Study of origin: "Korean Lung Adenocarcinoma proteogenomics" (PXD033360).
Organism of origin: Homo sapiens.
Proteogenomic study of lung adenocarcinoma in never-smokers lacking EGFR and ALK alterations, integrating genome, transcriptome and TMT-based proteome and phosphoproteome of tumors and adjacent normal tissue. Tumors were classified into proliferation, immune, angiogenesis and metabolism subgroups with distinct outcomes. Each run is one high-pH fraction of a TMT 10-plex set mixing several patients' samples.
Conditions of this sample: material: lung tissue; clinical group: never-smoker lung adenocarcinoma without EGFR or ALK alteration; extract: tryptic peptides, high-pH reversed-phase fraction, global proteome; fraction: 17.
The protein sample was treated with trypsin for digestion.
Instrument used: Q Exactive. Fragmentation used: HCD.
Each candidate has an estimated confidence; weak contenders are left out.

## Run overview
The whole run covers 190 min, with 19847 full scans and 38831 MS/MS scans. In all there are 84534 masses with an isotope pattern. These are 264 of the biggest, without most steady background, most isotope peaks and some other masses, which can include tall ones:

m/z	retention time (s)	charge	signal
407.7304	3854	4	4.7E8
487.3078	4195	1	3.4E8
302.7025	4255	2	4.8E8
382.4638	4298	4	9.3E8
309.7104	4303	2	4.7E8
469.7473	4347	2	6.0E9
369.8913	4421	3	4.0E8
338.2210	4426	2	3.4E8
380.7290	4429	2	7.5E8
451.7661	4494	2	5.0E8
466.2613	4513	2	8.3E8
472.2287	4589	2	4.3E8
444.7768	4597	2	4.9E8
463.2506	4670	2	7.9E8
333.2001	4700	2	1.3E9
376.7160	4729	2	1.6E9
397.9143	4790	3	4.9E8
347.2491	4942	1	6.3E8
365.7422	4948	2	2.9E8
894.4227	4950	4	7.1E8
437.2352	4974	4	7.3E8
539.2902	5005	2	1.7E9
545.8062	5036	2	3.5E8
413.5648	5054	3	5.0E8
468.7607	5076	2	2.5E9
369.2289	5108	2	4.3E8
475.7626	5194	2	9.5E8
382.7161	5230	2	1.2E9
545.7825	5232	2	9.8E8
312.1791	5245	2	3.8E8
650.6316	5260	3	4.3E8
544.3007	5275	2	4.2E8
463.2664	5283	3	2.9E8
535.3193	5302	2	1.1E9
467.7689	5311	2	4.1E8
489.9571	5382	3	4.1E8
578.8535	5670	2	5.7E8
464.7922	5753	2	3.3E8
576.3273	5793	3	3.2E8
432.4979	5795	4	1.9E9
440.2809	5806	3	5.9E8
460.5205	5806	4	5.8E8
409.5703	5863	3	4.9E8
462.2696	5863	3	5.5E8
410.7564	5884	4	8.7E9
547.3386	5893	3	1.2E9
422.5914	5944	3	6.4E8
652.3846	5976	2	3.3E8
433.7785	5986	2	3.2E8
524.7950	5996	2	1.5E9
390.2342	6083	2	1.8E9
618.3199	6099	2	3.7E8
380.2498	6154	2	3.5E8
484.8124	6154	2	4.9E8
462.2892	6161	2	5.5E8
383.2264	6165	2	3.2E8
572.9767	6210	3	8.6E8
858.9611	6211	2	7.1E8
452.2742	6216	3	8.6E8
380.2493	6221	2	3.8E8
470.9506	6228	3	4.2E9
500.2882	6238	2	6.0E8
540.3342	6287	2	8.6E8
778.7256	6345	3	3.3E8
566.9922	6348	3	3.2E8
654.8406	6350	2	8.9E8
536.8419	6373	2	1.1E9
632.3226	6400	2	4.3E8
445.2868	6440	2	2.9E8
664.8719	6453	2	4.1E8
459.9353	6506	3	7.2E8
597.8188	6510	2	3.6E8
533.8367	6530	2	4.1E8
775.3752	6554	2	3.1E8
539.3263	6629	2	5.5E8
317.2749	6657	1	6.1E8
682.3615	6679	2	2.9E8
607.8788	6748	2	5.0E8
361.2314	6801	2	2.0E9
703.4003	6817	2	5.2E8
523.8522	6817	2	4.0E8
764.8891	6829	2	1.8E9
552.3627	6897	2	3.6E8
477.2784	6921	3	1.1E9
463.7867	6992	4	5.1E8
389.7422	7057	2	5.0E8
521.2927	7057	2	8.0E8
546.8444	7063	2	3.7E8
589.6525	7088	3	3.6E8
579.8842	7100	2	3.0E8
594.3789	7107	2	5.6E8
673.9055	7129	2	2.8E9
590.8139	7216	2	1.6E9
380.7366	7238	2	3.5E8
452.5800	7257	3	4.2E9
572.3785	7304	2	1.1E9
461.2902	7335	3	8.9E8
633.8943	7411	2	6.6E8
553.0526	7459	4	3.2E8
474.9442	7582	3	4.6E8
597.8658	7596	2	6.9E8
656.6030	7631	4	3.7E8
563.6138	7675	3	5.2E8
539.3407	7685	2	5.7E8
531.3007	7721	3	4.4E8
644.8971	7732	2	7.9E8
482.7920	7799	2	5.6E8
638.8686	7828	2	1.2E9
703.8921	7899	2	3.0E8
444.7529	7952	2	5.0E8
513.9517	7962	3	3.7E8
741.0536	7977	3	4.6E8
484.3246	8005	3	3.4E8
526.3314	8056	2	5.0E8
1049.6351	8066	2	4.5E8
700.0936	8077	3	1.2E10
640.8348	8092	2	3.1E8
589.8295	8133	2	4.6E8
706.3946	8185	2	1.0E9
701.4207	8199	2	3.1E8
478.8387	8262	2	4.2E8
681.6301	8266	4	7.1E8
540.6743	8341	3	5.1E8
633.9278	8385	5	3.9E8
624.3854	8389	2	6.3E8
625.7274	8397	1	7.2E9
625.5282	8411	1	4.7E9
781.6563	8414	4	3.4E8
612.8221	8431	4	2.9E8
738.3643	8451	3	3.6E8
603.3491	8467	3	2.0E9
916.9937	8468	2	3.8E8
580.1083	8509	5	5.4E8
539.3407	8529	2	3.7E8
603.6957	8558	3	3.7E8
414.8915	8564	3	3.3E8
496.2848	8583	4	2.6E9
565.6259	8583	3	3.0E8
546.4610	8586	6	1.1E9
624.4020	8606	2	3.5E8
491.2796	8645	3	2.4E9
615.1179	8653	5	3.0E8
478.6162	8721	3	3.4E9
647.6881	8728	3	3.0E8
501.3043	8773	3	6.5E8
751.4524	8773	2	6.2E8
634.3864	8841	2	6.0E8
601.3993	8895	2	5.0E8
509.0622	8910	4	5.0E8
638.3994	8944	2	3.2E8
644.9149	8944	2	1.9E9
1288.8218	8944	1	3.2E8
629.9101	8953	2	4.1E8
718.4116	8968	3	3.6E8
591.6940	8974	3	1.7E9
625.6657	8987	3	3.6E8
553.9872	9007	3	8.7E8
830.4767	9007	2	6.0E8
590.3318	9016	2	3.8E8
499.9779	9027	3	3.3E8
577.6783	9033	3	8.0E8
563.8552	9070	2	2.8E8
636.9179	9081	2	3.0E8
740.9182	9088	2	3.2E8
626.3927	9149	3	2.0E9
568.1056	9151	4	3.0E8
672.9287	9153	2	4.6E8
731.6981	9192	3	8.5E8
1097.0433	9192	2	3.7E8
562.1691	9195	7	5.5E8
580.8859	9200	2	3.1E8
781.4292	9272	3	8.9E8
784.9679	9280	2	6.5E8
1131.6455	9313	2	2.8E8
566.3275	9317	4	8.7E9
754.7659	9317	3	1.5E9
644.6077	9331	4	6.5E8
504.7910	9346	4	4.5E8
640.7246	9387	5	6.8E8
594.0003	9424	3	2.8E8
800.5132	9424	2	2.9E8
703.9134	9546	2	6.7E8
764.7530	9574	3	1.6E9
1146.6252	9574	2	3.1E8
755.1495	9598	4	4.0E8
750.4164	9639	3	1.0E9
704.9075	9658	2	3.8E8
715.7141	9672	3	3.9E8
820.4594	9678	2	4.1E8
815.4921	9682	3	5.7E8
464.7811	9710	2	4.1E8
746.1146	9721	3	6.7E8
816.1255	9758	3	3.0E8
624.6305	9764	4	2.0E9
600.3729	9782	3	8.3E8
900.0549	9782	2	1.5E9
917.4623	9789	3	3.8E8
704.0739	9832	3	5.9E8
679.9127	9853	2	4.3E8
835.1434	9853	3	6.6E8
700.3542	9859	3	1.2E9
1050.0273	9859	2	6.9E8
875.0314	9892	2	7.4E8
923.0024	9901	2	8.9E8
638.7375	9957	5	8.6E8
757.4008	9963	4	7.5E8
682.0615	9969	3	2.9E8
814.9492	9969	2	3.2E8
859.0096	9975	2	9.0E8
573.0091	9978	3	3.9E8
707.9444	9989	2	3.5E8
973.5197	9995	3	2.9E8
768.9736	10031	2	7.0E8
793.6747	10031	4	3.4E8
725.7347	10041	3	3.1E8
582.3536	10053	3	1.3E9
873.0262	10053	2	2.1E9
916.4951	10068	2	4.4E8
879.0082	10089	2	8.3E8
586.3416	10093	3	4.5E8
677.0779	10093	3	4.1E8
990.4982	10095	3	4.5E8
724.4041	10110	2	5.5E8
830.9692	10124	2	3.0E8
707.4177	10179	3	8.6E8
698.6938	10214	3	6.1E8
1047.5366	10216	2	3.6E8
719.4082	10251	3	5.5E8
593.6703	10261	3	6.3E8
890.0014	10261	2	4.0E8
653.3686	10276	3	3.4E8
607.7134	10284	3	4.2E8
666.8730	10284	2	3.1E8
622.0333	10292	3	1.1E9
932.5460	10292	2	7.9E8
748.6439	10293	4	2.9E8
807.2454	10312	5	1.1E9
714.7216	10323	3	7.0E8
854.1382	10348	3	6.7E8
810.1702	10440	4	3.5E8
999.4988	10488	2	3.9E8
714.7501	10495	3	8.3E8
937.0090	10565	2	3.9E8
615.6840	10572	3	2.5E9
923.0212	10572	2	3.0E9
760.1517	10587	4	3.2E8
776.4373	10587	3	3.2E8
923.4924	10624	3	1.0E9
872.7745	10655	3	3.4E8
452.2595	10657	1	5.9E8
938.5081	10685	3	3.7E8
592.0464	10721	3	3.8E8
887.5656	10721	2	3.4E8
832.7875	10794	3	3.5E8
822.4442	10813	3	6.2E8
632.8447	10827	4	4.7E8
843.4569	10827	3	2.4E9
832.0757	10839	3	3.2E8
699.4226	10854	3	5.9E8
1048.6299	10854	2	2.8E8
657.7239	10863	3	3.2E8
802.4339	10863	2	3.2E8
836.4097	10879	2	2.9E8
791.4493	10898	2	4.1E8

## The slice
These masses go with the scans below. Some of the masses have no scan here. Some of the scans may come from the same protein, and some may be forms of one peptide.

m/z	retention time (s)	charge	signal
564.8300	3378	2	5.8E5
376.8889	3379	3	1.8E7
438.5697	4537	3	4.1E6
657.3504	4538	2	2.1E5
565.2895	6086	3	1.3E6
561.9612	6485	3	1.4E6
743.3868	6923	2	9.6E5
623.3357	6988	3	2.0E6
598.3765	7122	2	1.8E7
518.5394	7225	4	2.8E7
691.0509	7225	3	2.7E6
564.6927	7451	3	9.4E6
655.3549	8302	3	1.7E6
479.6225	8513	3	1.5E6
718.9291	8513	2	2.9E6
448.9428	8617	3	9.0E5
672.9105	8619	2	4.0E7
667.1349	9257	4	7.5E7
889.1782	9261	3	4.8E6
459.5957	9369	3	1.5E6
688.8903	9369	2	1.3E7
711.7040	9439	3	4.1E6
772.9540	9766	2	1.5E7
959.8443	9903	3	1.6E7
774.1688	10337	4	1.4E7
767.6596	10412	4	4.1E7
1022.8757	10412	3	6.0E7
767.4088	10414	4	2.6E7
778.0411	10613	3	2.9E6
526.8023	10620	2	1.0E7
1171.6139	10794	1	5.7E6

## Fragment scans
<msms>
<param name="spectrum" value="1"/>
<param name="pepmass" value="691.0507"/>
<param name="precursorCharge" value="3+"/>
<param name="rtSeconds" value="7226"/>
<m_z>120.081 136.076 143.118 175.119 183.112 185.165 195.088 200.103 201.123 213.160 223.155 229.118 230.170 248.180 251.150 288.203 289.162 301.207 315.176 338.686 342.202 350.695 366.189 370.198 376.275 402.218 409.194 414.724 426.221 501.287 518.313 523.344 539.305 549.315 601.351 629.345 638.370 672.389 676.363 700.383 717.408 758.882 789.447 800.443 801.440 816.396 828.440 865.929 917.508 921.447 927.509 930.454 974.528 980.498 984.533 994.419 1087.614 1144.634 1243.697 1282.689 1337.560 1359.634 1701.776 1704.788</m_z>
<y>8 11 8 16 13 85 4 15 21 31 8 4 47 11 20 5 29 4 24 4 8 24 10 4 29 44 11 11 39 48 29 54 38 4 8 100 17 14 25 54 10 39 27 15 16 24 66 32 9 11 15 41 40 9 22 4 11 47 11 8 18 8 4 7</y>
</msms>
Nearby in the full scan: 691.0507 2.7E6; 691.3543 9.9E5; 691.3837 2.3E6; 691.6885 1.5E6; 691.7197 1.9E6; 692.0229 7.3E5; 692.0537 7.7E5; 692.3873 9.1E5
Peptide call: [TMT6plex]-GDVQAQVGLGQLHLHGGR
Reliability: 99%
Peak annotations: b4 = 629.345 | b6 = 828.440 | b5 = 700.383 | b3 = 501.287 | cleaved tag = 230.170 | y11 = 1144.634 | b2 = 402.218 | y9 = 974.528 | y4 = 426.221 | y5 = 539.305 | y3 = 289.162 | y7 = 789.447 | y6 = 676.363 | b8 = 984.533 | internal-LH = 251.150 | y1 = 175.119 | internal-QA = 200.103 | b7 = 927.509 | a6 = 800.443 | a5 = 672.389 | y12 = 1243.697 | y10 = 1087.614 | y4-NH3 = 409.194 | y8 = 917.508 | b11 = 1282.689 | a4 = 601.351 | internal-LH-CO = 223.155 | internal-HG = 195.088 | y6++ = 338.686

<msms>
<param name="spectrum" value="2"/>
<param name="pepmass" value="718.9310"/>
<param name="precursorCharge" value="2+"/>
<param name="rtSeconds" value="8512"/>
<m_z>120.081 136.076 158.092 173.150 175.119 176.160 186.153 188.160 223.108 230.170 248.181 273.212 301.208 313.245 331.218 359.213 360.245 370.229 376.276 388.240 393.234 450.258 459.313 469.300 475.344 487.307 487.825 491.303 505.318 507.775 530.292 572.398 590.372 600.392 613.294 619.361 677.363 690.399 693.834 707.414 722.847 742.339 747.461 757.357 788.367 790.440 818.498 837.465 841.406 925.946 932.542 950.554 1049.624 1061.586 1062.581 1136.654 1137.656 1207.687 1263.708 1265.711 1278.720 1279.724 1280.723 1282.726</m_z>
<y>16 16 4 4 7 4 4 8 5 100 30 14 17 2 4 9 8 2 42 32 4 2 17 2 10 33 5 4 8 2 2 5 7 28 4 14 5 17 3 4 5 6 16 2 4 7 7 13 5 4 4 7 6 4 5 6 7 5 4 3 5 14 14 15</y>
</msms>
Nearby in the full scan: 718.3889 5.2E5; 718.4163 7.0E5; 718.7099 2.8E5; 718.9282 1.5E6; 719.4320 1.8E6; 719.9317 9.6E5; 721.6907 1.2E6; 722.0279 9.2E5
Peptide call: [TMT6plex]-ASVLFANEK[TMT6plex]
Reliability: 99%
Peak annotations: cleaved tag = 230.170 | y1 = 376.276 | b3 = 487.307 | b2 = 388.240 | b4 = 600.392 | a3 = 459.313 | b1 = 301.208 | y4 = 690.399 | b5 = 747.461 | F immonium = 120.081 | y3 = 619.361 | a1 = 273.212 | y5 = 837.465 | a2 = 360.245 | y2 = 505.318 | y8 isotope = 1137.656 | y6 = 950.554 | b6 = 818.498 | y8 = 1136.654 | y7 = 1049.624 | b8 isotope = 1062.581 | a4 = 572.398 | b8 = 1061.586 | b7 = 932.542 | b2-H2O = 370.229 | b3-H2O = 469.300

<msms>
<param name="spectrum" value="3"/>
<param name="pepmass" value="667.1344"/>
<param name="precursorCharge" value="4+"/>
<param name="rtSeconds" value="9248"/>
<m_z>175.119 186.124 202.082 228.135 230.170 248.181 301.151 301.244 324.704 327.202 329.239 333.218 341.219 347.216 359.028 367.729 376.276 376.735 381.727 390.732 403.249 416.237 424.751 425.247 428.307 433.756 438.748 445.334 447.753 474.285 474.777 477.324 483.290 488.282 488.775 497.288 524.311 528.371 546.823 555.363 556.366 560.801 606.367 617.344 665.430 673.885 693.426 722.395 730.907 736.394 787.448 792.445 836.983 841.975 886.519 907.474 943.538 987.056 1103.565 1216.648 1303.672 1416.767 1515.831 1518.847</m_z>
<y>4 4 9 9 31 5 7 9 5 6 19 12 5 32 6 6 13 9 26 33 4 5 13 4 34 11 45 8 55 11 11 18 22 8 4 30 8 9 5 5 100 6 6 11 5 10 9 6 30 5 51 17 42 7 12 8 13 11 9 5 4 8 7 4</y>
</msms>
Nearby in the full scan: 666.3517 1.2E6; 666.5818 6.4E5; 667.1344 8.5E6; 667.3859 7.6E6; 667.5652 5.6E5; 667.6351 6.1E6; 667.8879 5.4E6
Peptide call: [TMT6plex]-VVQHSNVVINLIGRDWETK[TMT6plex]
Reliability: 99%
Peak annotations: b3 = 556.366 | b6++ = 447.753 | y11++ = 787.448 | b6-H2O++ = 438.748 | y12++ = 836.983 | b2 = 428.307 | b5++ = 390.732 | b4++ = 347.216 | cleaved tag = 230.170 | b7++ = 497.288 | y10++ = 730.907 | b5-H2O++ = 381.727 | b1 = 329.239 | y2 = 477.324 | y4 = 792.445 | y14++ = 943.538 | y1 = 376.276 | y13++ = 886.519 | y15++ = 987.056 | y8++ = 617.344 | y9++ = 673.885 | internal-SN = 202.082 | a3 = 528.371 | internal-VQ = 228.135 | b4 = 693.426 | a1 = 301.244 | y7-NH3 = 1103.565 | b7-H2O++ = 488.282 | y5 = 907.474 | internal-SNV = 301.151 | y7++ = 560.801 | y10-NH3++ = 722.395 | y3 = 606.367 | internal-VIN = 327.202 | internal-INL = 341.219 | b8++ = 546.823 | y8-NH3 = 1216.648 | a4 = 665.430 | b7-NH3++ = 488.775

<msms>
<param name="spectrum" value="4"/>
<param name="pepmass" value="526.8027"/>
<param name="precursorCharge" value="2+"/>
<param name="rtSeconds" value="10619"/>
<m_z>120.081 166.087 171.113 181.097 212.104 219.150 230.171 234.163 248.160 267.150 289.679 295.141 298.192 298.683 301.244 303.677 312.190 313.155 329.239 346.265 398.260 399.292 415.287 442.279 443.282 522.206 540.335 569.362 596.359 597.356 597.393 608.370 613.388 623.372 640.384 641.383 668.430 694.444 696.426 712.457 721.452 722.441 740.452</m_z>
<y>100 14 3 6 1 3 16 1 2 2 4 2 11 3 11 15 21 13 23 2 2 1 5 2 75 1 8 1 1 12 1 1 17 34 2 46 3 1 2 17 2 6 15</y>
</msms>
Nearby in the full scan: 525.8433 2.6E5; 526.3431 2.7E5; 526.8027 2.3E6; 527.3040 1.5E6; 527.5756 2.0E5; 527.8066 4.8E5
Peptide call: [TMT6plex]-VNPTVFF
Reliability: 99%
Peak annotations: F immonium = 120.081 | b2 = 443.282 | b4 = 641.383 | b4-H2O = 623.372 | b1 = 329.239 | a4 = 613.388 | a5 = 712.457 | cleaved tag = 230.171 | b5 = 740.452 | y1 = 166.087 | y2 = 313.155 | a1 = 301.244 | b3 = 540.335 | b5-H2O = 722.441 | a2 = 415.287 | internal-NP = 212.104

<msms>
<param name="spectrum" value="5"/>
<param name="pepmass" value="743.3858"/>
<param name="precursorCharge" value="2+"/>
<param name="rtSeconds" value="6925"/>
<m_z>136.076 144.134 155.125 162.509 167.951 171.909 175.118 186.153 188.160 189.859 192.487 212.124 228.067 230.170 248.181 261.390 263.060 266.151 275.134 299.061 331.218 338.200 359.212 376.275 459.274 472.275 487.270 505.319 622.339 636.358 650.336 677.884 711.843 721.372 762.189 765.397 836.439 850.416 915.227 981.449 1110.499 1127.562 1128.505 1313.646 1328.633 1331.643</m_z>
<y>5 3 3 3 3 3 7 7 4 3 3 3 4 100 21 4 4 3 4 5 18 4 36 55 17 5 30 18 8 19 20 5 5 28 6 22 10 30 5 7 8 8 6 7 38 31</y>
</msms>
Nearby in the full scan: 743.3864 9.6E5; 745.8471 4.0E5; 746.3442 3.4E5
Peptide call: [TMT6plex]-EQYAEMEK[TMT6plex]
Reliability: 99%
Peak annotations: cleaved tag = 230.170 | y1 = 376.275 | b1 = 359.212 | b2 = 487.270 | b5 = 850.416 | b4 = 721.372 | y4 = 765.397 | b3 = 650.336 | y3 = 636.358 | a1 = 331.218 | y2 = 505.319 | a2 = 459.274 | y5 = 836.439 | a3 = 622.339 | b7 = 1110.499 | y7 = 1127.562 | b6 = 981.449 | Y immonium = 136.076

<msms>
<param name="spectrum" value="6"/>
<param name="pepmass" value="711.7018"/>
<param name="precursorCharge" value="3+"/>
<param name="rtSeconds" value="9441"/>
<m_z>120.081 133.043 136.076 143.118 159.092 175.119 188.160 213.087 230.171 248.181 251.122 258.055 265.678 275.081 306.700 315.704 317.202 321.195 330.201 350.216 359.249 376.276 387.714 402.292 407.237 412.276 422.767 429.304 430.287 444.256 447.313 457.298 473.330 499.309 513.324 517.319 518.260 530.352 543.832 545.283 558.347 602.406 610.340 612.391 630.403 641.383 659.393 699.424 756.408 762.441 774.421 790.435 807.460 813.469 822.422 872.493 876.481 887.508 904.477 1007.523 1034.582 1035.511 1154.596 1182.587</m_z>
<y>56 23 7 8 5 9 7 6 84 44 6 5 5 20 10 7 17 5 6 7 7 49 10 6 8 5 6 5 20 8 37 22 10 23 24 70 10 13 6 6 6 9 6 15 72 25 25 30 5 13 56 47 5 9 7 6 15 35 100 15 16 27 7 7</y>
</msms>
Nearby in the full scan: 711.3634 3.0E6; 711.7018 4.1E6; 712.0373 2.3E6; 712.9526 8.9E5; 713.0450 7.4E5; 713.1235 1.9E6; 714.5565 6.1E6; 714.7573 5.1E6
Peptide call: [TMT6plex]-SLSLC[Carbamidomethyl]NMFLDEM[Oxidation]AK[TMT6plex]
Reliability: 85%
Alternative assignments: other (prob. 15%)
Peak annotations: b6 = 904.477 | cleaved tag = 230.171 | b4 = 630.403 | b3 = 517.319 | y5-CH4SO = 774.421 | F immonium = 120.081 | y1 = 376.276 | b5 = 790.435 | y2 = 447.313 | y6-CH4SO = 887.508 | b7 = 1035.511 | y4-CH4SO = 659.393 | b3-H2O = 499.309 | C(cam) immonium = 133.043 | internal-C[Carbamidomethyl]N = 275.081 | b2 = 430.287 | b1 = 317.202 | b4-H2O = 612.391 | a7 = 1007.523 | a6 = 876.481 | a5 = 762.441 | y3-CH4SO = 530.352 | a4 = 602.406 | a8 = 1154.596 | y1-NH3 = 359.249 | b8 = 1182.587 | a2 = 402.292 | b2-H2O = 412.276 | y2-H2O = 429.304

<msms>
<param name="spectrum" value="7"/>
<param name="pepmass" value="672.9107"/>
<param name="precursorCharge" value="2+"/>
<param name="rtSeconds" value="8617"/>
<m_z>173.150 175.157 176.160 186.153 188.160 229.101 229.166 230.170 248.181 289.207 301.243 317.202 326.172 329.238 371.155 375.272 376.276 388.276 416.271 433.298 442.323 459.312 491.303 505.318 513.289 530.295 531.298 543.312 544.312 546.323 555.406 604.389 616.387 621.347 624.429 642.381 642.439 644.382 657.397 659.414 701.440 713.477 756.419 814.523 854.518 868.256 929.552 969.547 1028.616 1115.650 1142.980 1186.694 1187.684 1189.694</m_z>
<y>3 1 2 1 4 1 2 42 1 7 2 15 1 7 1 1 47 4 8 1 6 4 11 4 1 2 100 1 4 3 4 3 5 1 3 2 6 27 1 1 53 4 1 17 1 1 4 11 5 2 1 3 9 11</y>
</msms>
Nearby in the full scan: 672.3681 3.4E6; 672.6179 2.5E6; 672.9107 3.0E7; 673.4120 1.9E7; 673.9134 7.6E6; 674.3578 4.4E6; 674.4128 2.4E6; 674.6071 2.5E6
Peptide call: [TMT6plex]-SVDIPLDK[TMT6plex]
Reliability: 99%
Peak annotations: b3 = 531.298 | y4 = 701.440 | y1 = 376.276 | cleaved tag = 230.170 | b4 = 644.382 | y5 = 814.523 | b1 = 317.202 | b7 = 969.547 | y2 = 491.303 | b2 = 416.271 | a1 = 289.207 | y7 = 1028.616 | a4 = 616.387 | a2 = 388.276 | y6 = 929.552 | y3 = 604.389 | internal-DIP = 326.172 | b6 = 854.518 | b3-H2O = 513.289

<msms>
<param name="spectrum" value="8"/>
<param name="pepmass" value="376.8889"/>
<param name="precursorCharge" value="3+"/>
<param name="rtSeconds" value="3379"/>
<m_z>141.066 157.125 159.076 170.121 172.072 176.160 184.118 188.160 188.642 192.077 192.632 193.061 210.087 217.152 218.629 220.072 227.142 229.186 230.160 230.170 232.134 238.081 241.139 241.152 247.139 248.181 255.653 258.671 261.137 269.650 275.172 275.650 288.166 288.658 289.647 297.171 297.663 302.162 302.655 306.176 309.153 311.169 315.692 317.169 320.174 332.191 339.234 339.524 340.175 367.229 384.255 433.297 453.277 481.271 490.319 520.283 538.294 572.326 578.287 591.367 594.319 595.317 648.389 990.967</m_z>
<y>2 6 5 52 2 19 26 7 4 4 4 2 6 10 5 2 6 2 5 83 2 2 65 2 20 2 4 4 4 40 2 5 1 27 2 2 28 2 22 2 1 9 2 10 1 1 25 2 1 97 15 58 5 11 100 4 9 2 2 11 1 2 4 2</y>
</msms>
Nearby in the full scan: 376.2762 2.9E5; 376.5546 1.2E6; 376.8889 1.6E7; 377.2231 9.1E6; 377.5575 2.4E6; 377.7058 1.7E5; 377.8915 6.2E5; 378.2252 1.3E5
Peptide call: [TMT6plex]-HNGTGGK[TMT6plex]
Reliability: 99%
Peak annotations: y3 = 490.319 | b1 = 367.229 | cleaved tag = 230.170 | b2++ = 241.139 | y2 = 433.297 | b3++ = 269.650 | b1++ = 184.118 | a1 = 339.234 | y4 = 591.367 | b2 = 481.271 | y2++ = 217.152 | b3 = 538.294 | b4-H2O++ = 311.169 | a2 = 453.277 | internal-GT = 159.076 | b3-H2O = 520.283 | y5 = 648.389 | b3-NH3++ = 261.137 | y1++ = 188.642 | b2-H2O++ = 232.134 | internal-NG = 172.072 | y5-H2O++ = 315.692 | internal-GT-H2O = 141.066 | b4++ = 320.174 | b5-NH3++ = 340.175

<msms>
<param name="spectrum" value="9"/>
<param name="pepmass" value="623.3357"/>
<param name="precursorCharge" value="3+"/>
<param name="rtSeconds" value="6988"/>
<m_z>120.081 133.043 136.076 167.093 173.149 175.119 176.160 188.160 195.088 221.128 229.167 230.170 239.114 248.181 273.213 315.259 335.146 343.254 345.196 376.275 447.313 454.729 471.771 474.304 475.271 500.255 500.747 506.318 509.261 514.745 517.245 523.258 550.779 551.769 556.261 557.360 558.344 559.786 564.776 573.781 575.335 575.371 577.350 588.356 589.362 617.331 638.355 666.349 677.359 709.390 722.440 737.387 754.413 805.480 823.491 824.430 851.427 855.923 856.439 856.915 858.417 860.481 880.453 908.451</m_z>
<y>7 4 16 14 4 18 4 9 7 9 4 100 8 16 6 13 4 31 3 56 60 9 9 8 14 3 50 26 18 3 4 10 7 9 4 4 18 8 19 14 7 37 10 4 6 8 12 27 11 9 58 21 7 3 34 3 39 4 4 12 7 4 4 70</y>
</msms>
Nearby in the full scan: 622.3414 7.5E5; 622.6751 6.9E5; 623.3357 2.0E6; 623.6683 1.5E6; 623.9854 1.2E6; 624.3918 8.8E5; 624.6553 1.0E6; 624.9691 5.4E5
Peptide call: [TMT6plex]-LYC[Carbamidomethyl]ANGHTFQAK[TMT6plex]
Reliability: 99%
Peak annotations: cleaved tag = 230.170 | b6 = 908.451 | y2 = 447.313 | y4 = 722.440 | y1 = 376.275 | b5 = 851.427 | y3 = 575.371 | y5 = 823.491 | b1 = 343.254 | b3 = 666.349 | b2 = 506.318 | b4 = 737.387 | b8-H2O++ = 564.776 | y3-NH3 = 558.344 | Y immonium = 136.076 | internal-GH-CO = 167.093 | b8++ = 573.781 | a1 = 315.259 | a3 = 638.355 | b7++ = 523.258 | a4 = 709.390 | y6-H2O++ = 471.771 | prec-H2O+++ = 617.331 | internal-HT = 239.114 | internal-GH = 195.088 | F immonium = 120.081 | a6 = 880.453 | y3-H2O = 557.360 | C(cam) immonium = 133.043 | y5-H2O = 805.480 | b7-NH3++ = 514.745

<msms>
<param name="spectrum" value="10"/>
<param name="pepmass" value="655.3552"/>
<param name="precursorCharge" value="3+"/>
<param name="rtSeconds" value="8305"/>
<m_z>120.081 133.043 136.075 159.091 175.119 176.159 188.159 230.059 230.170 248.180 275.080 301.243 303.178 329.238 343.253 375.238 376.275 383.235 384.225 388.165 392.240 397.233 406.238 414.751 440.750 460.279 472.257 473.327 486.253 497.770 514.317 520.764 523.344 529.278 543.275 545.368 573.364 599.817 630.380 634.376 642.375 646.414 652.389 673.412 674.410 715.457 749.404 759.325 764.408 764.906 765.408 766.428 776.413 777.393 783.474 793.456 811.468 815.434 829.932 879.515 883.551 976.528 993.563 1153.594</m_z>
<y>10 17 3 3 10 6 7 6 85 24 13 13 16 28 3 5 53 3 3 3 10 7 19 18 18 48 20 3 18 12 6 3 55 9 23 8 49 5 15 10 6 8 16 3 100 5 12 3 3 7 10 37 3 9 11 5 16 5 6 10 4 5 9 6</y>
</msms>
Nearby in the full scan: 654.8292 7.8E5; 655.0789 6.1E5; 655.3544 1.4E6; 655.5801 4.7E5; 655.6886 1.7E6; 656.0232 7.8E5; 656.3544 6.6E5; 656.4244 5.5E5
Peptide call: [TMT6plex]-VMITHC[Carbamidomethyl]NLNEFK[TMT6plex]
Reliability: 99%
Peak annotations: b4 = 674.410 | cleaved tag = 230.170 | y2 = 523.344 | y1 = 376.275 | b3 = 573.364 | b2 = 460.279 | y4 = 766.428 | b1 = 329.238 | b7++ = 543.275 | b5++ = 406.238 | b6++ = 486.253 | C(cam) immonium = 133.043 | y3 = 652.389 | b5 = 811.468 | a1 = 301.243 | internal-C[Carbamidomethyl]N = 275.080 | y4-NH3 = 749.404 | a5 = 783.474 | y5 = 879.515 | F immonium = 120.081 | y3-H2O = 634.376 | y6 = 993.563 | a4 = 646.414 | a3 = 545.368 | b5-H2O++ = 397.233 | y7 = 1153.594 | b5-H2O = 793.456 | b8++ = 599.817 | y6-NH3 = 976.528 | internal-C[Carbamidomethyl]NL = 388.165

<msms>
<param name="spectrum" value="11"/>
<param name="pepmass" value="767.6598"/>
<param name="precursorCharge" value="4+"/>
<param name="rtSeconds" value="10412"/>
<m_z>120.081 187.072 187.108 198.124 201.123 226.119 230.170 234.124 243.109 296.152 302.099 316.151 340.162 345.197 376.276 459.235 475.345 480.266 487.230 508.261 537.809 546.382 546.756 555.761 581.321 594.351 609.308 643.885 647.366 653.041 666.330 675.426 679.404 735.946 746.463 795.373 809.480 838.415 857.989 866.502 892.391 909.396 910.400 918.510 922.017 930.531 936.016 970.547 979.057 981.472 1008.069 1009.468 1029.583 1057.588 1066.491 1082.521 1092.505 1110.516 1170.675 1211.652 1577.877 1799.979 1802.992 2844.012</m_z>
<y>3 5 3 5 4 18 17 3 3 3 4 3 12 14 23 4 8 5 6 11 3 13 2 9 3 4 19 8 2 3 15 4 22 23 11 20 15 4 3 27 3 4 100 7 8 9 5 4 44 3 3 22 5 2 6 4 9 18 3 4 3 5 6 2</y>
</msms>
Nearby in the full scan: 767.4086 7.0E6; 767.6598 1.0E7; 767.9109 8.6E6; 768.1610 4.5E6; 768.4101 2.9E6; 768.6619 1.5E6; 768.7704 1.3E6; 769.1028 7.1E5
Peptide call: [TMT6plex]-DYTGEDVTPQNFLAVLRGDAEAVK[TMT6plex] selected as M+1
Reliability: 99%
Peak annotations: b6 = 910.400 | y16++ = 979.057 | y14++ = 866.502 | y12++ = 735.946 | y1 = 376.276 | y11++ = 679.404 | b7 = 1009.468 | b5 = 795.373 | b3 = 609.308 | b8 = 1110.516 | internal-PQ = 226.119 | cleaved tag = 230.170 | y13++ = 809.480 | b4 = 666.330 | b1 = 345.197 | y3 = 546.382 | internal-PQN = 340.162 | b2 = 508.261 | y5 = 746.463 | b8-H2O = 1092.505 | y15++ = 930.531 | y10++ = 643.885 | y15-NH3++ = 922.017 | y2 = 475.345 | y7 = 918.510 | internal-PQNF = 487.230 | internal-PQ-CO = 198.124 | internal-GE = 187.072 | a2 = 480.266 | y17++ = 1029.583 | y9++ = 594.351 | internal-GED = 302.099 | a8 = 1082.521 | y16-NH3++ = 970.547 | internal-VT = 201.123 | y4 = 675.426 | b6-H2O = 892.391 | internal-DVT = 316.151 | y16+++ = 653.041 | internal-QN = 243.109 | F immonium = 120.081 | y14-NH3++ = 857.989 | a7 = 981.472 | y9-NH3 = 1170.675 | y8++ = 537.809 | y8-NH3 = 1057.588

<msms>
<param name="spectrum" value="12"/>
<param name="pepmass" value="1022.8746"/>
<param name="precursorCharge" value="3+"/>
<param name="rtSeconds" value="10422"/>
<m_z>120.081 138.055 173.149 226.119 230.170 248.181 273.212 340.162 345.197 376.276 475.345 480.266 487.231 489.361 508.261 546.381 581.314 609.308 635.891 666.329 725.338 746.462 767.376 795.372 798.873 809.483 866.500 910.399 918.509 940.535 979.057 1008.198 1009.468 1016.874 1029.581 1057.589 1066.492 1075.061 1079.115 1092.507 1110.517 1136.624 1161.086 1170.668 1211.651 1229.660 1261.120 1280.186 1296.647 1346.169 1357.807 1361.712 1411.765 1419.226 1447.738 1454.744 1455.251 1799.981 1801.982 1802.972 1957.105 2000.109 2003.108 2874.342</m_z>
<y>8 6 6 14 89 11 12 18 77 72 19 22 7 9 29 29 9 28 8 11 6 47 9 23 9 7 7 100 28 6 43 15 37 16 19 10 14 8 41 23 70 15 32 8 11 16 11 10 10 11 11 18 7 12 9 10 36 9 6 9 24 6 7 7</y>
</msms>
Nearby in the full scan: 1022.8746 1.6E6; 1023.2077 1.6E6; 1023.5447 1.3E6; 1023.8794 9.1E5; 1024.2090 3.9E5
Peptide call: [TMT6plex]-DYTGEDVTPQNFLAVLRGDAEAVK[TMT6plex]
Reliability: 99%
Peak annotations: b6 = 910.399 | cleaved tag = 230.170 | b1 = 345.197 | y1 = 376.276 | b8 = 1110.517 | y5 = 746.462 | y16++ = 979.057 | y18++ = 1079.115 | b7 = 1009.468 | b19++ = 1161.086 | b2 = 508.261 | y3 = 546.381 | y7 = 918.509 | b3 = 609.308 | y16 = 1957.105 | b8-H2O = 1092.507 | b5 = 795.372 | a2 = 480.266 | y17++ = 1029.581 | y2 = 475.345 | internal-PQN = 340.162 | y23++ = 1361.712 | y21++ = 1229.660 | prec-H2O+++ = 1016.874 | y19++ = 1136.624 | internal-PQ = 226.119 | b21++ = 1261.120 | y11 = 1357.807 | b4 = 666.329 | b23++ = 1346.169 | b22++ = 1296.647 | y8-NH3 = 1057.589 | y22++ = 1280.186 | a3 = 581.314 | a5 = 767.376 | F immonium = 120.081 | b17++ = 1075.061 | y9-NH3 = 1170.668 | y13++ = 809.483 | internal-PQNF = 487.231 | y14++ = 866.500

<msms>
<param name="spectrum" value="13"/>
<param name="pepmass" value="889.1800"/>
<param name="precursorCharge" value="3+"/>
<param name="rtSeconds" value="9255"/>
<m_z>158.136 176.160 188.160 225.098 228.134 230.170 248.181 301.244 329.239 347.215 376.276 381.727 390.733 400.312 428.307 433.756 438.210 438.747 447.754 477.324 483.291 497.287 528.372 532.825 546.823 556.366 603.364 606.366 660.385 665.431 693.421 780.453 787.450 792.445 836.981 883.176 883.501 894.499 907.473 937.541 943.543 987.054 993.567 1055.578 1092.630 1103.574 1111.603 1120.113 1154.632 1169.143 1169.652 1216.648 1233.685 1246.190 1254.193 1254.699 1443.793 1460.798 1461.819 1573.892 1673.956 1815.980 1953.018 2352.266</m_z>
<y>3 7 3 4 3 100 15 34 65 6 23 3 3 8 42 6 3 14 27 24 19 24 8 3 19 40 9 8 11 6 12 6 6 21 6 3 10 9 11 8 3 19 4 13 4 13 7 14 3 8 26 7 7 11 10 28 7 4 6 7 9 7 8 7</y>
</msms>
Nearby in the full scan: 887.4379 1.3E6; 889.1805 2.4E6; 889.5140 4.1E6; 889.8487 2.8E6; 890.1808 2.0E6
The same neutral mass as scan 3, in a different charge state and at about the same time. The peaks in common include scan 3's y2, y3, y4, y5, y11++, y12++, y14++ and y15++.
Peptide call: [TMT6plex]-VVQHSNVVINLIGRDWETK[TMT6plex]
Reliability: 99%
Peak annotations: cleaved tag = 230.170 | b1 = 329.239 | b2 = 428.307 | b3 = 556.366 | a1 = 301.244 | b6++ = 447.754 | y2 = 477.324 | b7++ = 497.287 | y1 = 376.276 | y4 = 792.445 | b8++ = 546.823 | y15++ = 987.054 | b6-H2O++ = 438.747 | y16++ = 1055.578 | y7-NH3 = 1103.574 | b4 = 693.421 | b10++ = 660.385 | y5 = 907.473 | prec-NH3+++ = 883.501 | b9++ = 603.364 | b6 = 894.499 | y18++ = 1169.143 | a3 = 528.372 | b15++ = 937.541 | a2 = 400.312 | y3 = 606.366 | y11 = 1573.892 | y8 = 1233.685 | y8-NH3 = 1216.648 | y12++ = 836.981 | b4++ = 347.215 | y11++ = 787.450 | b5 = 780.453 | a4 = 665.431 | y10 = 1460.798 | b8 = 1092.630 | b7 = 993.567 | internal-HS = 225.098 | internal-VQ = 228.134 | internal-HSNV = 438.210 | prec-H2O+++ = 883.176 | b5++ = 390.733 | y14++ = 943.543 | b5-H2O++ = 381.727

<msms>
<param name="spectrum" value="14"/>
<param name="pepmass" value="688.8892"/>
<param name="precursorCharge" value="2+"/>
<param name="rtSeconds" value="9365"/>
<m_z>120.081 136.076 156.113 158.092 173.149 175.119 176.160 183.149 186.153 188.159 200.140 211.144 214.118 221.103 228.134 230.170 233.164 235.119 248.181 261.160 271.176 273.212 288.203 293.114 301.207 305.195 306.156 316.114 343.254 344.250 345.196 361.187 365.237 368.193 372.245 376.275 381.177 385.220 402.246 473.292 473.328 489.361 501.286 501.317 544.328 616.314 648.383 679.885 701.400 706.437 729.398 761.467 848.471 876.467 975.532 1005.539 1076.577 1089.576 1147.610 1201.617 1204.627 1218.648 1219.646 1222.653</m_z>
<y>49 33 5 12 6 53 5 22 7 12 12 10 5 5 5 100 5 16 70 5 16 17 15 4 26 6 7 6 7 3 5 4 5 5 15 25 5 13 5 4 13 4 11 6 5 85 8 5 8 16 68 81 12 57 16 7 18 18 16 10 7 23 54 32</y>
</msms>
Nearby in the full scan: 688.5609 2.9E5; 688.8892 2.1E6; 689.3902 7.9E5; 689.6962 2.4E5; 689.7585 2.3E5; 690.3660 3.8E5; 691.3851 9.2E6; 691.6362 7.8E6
Peptide call: [TMT6plex]-AAEDLFVNIR
Reliability: 99%
Peak annotations: cleaved tag = 230.170 | b4 = 616.314 | y6 = 761.467 | b5 = 729.398 | b6 = 876.467 | y1 = 175.119 | F immonium = 120.081 | b1 = 301.207 | b8 = 1089.576 | y9 = 1076.577 | a1 = 273.212 | y2-NH3 = 271.176 | b7 = 975.532 | b2 = 372.245 | y2 = 288.203 | y3-NH3 = 385.220 | y1-NH3 = 158.092 | internal-NI-CO = 200.140 | a6 = 848.471 | b3 = 501.286 | y5 = 648.383 | a5 = 701.400 | y8 = 1005.539 | y4 = 501.317 | internal-AED = 316.114 | y3 = 402.246 | prec-H2O++ = 679.885 | internal-LF-CO = 233.164 | internal-NI = 228.134 | internal-LF = 261.160 | internal-VN = 214.118 | internal-FVN = 361.187 | a3 = 473.292 | a2 = 344.250

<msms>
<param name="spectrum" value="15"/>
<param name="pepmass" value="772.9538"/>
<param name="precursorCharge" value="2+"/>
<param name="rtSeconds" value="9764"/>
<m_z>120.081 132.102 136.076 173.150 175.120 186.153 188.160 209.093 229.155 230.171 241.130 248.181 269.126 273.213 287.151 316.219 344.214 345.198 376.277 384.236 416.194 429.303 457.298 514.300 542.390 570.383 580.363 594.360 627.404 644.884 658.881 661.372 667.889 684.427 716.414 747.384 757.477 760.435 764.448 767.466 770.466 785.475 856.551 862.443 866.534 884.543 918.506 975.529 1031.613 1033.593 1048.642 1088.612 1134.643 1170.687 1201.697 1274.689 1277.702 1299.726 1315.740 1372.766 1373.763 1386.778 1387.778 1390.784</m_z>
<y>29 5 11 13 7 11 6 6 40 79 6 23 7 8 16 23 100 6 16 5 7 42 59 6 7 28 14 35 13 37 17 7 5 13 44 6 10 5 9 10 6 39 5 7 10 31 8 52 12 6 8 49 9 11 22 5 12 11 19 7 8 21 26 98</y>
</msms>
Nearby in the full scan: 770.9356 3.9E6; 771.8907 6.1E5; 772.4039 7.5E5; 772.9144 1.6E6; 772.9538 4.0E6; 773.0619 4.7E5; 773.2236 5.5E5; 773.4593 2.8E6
Peptide call: [TMT6plex]-NILGGTVFREPI
Reliability: 99%
Peak annotations: b1 = 344.214 | cleaved tag = 230.171 | b2 = 457.298 | y9 = 975.529 | y10 = 1088.612 | a2 = 429.303 | y2 = 229.155 | b6 = 785.475 | b9++ = 594.360 | b7 = 884.543 | F immonium = 120.081 | b3 = 570.383 | a1 = 316.219 | y11 = 1201.697 | b10++ = 658.881 | b4 = 627.404 | b5 = 684.427 | b8 = 1031.613 | b10-NH3 = 1299.726 | b9-NH3 = 1170.687 | a6 = 757.477 | b7-H2O = 866.534 | b6-H2O = 767.466 | prec-NH3++ = 764.448 | y8 = 918.506 | a3 = 542.390 | y5 = 661.372 | y4 = 514.300 | a7 = 856.551 | y1 = 132.102 | y6 = 760.435

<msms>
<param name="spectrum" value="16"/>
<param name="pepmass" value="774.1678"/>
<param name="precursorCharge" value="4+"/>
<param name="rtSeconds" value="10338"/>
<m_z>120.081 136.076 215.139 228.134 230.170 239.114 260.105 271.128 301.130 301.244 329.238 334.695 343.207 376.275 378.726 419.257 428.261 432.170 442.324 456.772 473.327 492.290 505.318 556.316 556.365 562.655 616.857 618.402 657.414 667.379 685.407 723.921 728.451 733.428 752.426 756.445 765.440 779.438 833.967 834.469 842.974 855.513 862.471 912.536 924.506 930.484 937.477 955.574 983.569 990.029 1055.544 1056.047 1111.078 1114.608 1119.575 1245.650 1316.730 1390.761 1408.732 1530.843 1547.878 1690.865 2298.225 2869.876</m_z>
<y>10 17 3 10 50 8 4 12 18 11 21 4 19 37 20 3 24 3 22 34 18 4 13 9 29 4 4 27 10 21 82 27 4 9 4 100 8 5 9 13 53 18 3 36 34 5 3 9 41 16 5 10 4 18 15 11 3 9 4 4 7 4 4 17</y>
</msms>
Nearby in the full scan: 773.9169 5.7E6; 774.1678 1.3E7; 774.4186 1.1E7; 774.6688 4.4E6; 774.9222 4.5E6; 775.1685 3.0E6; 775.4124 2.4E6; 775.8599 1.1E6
Peptide call: [TMT6plex]-VLNEAVGAMMYHTITLTREDLEK[TMT6plex] selected as M+1
Reliability: 99%
Peak annotations: b5 = 756.445 | b4 = 685.407 | y12++ = 842.974 | cleaved tag = 230.170 | b8 = 983.569 | y1 = 376.275 | b7 = 912.536 | y13++ = 924.506 | b3 = 556.365 | y10++ = 723.921 | y3 = 618.402 | b2 = 442.324 | y9++ = 667.379 | b1 = 329.238 | b6 = 855.513 | b9 = 1114.608 | internal-YH = 301.130 | Y immonium = 136.076 | y14++ = 990.029 | y17++ = 1119.575 | y12-NH3++ = 834.469 | y2 = 505.318 | b10 = 1245.650 | a1 = 301.244 | internal-LN = 228.134 | a4 = 657.414 | y15++ isotope = 1056.047 | a8 = 955.574 | y4 = 733.428 | y12-H2O++ = 833.967 | y11-H2O++ = 765.440 | internal-HT = 239.114 | y11 = 1547.878 | y15++ = 1055.544 | a5 = 728.451 | internal-GAM = 260.105 | y11-NH3 = 1530.843 | y8++ = 616.857 | y5 = 862.471 | internal-TI = 215.139 | y9-NH3 = 1316.730 | internal-MYH = 432.170

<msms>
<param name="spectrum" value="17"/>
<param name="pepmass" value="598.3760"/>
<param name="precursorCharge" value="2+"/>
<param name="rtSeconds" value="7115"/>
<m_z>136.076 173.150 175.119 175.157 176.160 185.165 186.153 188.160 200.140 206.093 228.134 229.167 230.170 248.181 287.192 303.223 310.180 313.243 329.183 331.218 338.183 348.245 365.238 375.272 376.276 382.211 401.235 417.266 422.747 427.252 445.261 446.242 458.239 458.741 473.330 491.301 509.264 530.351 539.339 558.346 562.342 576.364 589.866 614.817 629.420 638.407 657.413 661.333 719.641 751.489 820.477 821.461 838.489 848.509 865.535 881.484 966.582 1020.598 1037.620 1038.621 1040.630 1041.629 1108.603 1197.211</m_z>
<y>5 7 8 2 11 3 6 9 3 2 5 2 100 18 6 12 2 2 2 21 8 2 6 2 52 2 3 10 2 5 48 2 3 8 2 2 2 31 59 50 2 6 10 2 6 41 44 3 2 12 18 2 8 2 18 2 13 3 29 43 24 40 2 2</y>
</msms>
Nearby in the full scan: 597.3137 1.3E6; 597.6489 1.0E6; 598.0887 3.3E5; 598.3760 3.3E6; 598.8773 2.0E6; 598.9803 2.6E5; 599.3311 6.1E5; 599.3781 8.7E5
Peptide call: unassigned

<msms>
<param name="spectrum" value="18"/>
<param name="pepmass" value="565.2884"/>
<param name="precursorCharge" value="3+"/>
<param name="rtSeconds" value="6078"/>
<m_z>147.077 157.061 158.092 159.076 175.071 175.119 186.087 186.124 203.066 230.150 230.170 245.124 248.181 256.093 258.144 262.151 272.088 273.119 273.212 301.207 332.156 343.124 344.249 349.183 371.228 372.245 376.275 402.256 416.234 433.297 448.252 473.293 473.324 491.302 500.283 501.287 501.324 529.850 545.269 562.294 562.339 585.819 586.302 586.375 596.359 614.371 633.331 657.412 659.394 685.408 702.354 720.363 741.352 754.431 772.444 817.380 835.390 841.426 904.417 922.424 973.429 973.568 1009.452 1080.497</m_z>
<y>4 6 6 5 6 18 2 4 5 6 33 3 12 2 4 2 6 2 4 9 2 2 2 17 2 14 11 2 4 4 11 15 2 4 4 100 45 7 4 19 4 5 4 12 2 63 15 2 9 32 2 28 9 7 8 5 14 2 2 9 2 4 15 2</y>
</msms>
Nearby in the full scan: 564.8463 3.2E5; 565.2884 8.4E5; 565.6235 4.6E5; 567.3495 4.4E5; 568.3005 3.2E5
Peptide call: [TMT6plex]-AAEIASSDSANVSSR
Reliability: 99%
Peak annotations: b3 = 501.287 | b4 = 614.371 | cleaved tag = 230.170 | b5 = 685.408 | y7 = 720.363 | y5 = 562.294 | y1 = 175.119 | y3 = 349.183 | y6 = 633.331 | a3 = 473.293 | y10 = 1009.452 | b2 = 372.245 | y8 = 835.390 | a4 = 586.375 | y4 = 448.252 | b1 = 301.207 | y9 = 922.424 | b6 = 772.444 | b6-H2O = 754.431 | y1-NH3 = 158.092 | internal-SS = 175.071 | internal-SS-H2O = 157.061 | internal-AS = 159.076 | internal-SD = 203.066 | y8-H2O = 817.380 | y5-NH3 = 545.269 | a1 = 273.212 | internal-SS-CO = 147.077 | y2-NH3 = 245.124 | b4-H2O = 596.359 | y3-NH3 = 332.156 | y2 = 262.151 | internal-AN = 186.087 | internal-SAN = 273.119 | a2 = 344.249 | y9-H2O = 904.417 | y7-H2O = 702.354 | y11 = 1080.497 | a5 = 657.412

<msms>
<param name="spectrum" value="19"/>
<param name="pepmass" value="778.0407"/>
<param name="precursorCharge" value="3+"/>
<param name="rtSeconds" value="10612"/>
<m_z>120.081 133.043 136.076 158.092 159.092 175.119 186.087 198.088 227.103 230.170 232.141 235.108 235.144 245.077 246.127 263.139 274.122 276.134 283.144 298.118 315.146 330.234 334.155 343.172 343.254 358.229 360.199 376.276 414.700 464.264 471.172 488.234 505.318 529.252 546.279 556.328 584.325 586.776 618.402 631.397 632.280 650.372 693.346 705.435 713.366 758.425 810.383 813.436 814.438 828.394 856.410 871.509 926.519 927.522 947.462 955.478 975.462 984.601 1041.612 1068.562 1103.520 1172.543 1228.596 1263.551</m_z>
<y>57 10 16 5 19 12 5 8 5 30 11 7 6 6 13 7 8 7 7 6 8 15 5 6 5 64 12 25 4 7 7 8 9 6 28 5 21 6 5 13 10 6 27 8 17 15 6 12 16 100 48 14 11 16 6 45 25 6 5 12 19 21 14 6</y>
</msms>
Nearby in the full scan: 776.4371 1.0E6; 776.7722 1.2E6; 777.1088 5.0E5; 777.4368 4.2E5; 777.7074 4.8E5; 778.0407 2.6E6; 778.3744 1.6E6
Peptide call: unknown

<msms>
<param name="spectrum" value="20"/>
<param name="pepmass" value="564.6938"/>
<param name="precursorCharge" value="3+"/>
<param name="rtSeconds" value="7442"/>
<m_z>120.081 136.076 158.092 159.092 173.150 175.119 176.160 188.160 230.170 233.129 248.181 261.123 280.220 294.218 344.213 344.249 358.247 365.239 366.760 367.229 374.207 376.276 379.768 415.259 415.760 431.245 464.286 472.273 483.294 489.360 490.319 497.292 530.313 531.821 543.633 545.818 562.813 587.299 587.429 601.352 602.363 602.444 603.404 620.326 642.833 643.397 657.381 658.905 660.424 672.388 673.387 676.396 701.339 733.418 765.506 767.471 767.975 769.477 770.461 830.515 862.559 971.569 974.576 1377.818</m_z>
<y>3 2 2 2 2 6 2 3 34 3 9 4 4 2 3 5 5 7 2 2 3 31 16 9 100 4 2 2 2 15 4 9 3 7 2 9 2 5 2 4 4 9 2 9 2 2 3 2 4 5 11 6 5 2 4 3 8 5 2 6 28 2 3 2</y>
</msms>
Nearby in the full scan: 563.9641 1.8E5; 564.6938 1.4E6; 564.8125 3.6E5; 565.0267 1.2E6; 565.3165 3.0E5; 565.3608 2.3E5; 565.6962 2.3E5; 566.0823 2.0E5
Peptide call: [TMT6plex]-K[TMT6plex]QDPYLLK[TMT6plex]
Reliability: 99%
Peak annotations: b3++ = 415.760 | cleaved tag = 230.170 | y1 = 376.276 | y5 = 862.559 | y2 = 489.360 | y3 = 602.444 | b5++ = 545.818 | b3 = 830.515 | b2++ = 358.247 | b6++ = 602.363 | y4 = 765.506 | internal-PY = 261.123 | internal-PYL = 374.207 | internal-PY-CO = 233.129 | b1 = 587.429 | b7++ = 658.905 | b1++ = 294.218 | Y immonium = 136.076 | b4++ = 464.286

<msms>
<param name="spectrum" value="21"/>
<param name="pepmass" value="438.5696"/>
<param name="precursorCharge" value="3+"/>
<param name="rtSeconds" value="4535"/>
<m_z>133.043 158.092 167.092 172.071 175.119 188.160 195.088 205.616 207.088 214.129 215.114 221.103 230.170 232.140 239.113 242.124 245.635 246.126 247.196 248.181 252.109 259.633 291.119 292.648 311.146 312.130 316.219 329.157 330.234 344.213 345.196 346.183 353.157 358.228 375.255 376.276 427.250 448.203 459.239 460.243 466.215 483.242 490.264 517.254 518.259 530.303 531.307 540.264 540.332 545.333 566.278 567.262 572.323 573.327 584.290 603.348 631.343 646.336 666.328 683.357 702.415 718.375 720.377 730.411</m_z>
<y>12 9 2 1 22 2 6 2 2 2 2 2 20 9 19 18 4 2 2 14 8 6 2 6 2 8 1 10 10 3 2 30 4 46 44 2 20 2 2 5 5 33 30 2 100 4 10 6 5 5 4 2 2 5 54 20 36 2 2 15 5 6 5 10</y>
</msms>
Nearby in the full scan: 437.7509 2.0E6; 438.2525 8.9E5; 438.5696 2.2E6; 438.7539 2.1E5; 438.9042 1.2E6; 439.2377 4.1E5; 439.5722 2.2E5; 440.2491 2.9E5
Peptide call: [TMT6plex]-QC[Carbamidomethyl]LVTHNGR
Reliability: 99%
Peak annotations: b2 = 518.259 | y5 = 584.290 | b1 = 358.228 | b3 = 631.343 | y4 = 483.242 | y3 = 346.183 | a2 = 490.264 | y1 = 175.119 | cleaved tag = 230.170 | a3 = 603.348 | internal-TH = 239.113 | y4++ = 242.124 | y6 = 683.357 | C(cam) immonium = 133.043 | y3-NH3 = 329.157 | b4 = 730.411 | a1 = 330.234 | y1-NH3 = 158.092 | y2 = 232.140 | internal-HN = 252.109 | y5++ = 292.648 | y4-NH3 = 466.215 | a4 = 702.415 | y5-H2O = 566.278 | internal-THN = 353.157 | internal-TH-H2O = 221.103 | y2-NH3 = 215.114 | y2-H2O = 214.129 | y5-NH3 = 567.262 | y6-NH3 = 666.328 | internal-NG = 172.071

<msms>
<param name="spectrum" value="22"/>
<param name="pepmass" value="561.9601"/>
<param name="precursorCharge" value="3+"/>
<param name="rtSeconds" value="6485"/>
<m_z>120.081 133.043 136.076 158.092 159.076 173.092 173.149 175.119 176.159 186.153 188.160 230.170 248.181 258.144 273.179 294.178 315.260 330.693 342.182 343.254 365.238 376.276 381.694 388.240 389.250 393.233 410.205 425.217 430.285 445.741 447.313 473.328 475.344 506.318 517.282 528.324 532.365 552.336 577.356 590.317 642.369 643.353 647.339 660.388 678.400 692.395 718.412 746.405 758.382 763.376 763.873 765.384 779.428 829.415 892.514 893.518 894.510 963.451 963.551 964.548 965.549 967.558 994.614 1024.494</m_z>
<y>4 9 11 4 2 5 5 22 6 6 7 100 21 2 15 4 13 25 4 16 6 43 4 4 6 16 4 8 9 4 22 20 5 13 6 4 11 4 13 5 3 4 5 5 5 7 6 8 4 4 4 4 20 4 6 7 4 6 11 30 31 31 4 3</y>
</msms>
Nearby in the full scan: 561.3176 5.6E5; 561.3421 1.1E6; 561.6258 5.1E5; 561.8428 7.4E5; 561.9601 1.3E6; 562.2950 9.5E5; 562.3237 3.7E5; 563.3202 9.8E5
Peptide call: [TMT6plex]-YLATC[Carbamidomethyl]ADDRTIR
Reliability: 99%
Peak annotations: cleaved tag = 230.170 | y5++ = 330.693 | y1 = 175.119 | b1 = 393.233 | y4++ = 273.179 | b2 = 506.318 | b3 = 577.356 | Y immonium = 136.076 | C(cam) immonium = 133.043 | y3 = 389.250 | a1 = 365.238 | b4 = 678.400 | y5-NH3 = 643.353 | y6-NH3 = 758.382 | y4-NH3 = 528.324 | y1-NH3 = 158.092 | y7-NH3 = 829.415 | y5-H2O = 642.369 | b7 = 1024.494

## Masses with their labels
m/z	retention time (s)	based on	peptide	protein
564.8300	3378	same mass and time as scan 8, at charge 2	[TMT6plex]-HNGTGGK[TMT6plex]	PPIA (or a close relative)
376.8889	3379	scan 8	[TMT6plex]-HNGTGGK[TMT6plex]	PPIA (or a close relative)
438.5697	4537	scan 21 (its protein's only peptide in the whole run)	[TMT6plex]-QC[Carbamidomethyl]LVTHNGR	CLCN3 (or a close relative) (rests on one peptide)
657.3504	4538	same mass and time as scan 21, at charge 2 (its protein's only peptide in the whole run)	[TMT6plex]-QC[Carbamidomethyl]LVTHNGR	CLCN3 (or a close relative) (rests on one peptide)
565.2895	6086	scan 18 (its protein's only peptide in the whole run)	[TMT6plex]-AAEIASSDSANVSSR	PIK3CB (rests on one peptide)
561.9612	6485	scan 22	[TMT6plex]-YLATC[Carbamidomethyl]ADDRTIR	TBL2
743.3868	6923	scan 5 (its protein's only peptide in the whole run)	[TMT6plex]-EQYAEMEK[TMT6plex]	BLOC1S5 (rests on one peptide)
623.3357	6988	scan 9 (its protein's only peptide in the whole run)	[TMT6plex]-LYC[Carbamidomethyl]ANGHTFQAK[TMT6plex]	PRKCI (rests on one peptide)
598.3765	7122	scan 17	unlabelled	-
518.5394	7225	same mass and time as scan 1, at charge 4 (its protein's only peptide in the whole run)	[TMT6plex]-GDVQAQVGLGQLHLHGGR	SEL1L (rests on one peptide)
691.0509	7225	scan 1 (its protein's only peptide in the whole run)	[TMT6plex]-GDVQAQVGLGQLHLHGGR	SEL1L (rests on one peptide)
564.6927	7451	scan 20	[TMT6plex]-K[TMT6plex]QDPYLLK[TMT6plex]	TBL2
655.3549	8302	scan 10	[TMT6plex]-VMITHC[Carbamidomethyl]NLNEFK[TMT6plex]	GALNT7
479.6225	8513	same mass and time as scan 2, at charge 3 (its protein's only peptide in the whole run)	[TMT6plex]-ASVLFANEK[TMT6plex]	CDC27 (rests on one peptide)
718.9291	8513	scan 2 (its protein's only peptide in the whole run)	[TMT6plex]-ASVLFANEK[TMT6plex]	CDC27 (rests on one peptide)
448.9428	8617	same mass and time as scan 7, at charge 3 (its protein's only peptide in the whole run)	[TMT6plex]-SVDIPLDK[TMT6plex]	RPL27 (rests on one peptide)
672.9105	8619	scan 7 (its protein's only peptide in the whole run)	[TMT6plex]-SVDIPLDK[TMT6plex]	RPL27 (rests on one peptide)
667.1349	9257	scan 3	[TMT6plex]-VVQHSNVVINLIGRDWETK[TMT6plex]	NDUFA9
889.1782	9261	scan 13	[TMT6plex]-VVQHSNVVINLIGRDWETK[TMT6plex]	NDUFA9
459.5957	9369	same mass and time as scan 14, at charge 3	[TMT6plex]-AAEDLFVNIR	NCKAP1
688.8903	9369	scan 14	[TMT6plex]-AAEDLFVNIR	NCKAP1
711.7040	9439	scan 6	[TMT6plex]-SLSLC[Carbamidomethyl]NMFLDEM[Oxidation]AK[TMT6plex]	NCKAP1
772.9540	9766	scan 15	[TMT6plex]-NILGGTVFREPI	IDH2
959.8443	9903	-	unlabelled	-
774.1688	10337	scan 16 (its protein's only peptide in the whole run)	[TMT6plex]-VLNEAVGAMMYHTITLTREDLEK[TMT6plex] selected as M+1	CTBP2 (rests on one peptide)
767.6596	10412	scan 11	[TMT6plex]-DYTGEDVTPQNFLAVLRGDAEAVK[TMT6plex] selected as M+1	LGMN
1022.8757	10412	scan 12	[TMT6plex]-DYTGEDVTPQNFLAVLRGDAEAVK[TMT6plex]	LGMN
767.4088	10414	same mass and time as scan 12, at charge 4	[TMT6plex]-DYTGEDVTPQNFLAVLRGDAEAVK[TMT6plex]	LGMN
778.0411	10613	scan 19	unlabelled	-
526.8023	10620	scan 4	[TMT6plex]-VNPTVFF	PPIA
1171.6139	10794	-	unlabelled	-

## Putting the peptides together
- Scans 4 and 8: 2 peptides of Peptidyl-prolyl cis-trans isomerase A (PPIA, P62937). These scans cover residues 2-8 and 70-76 of its 165 residues. 1 of the peptides could also come from a close relative.
- Scans 6 and 14: 2 peptides of Nck-associated protein 1 (NCKAP1, Q9Y2A7). These scans cover residues 306-315 and 595-608 of its 1128 residues.
- Scans 20 and 22: 2 peptides of Transducin beta-like protein 2 (TBL2, Q9Y4P3). These scans cover residues 104-115 and 315-322 of its 447 residues.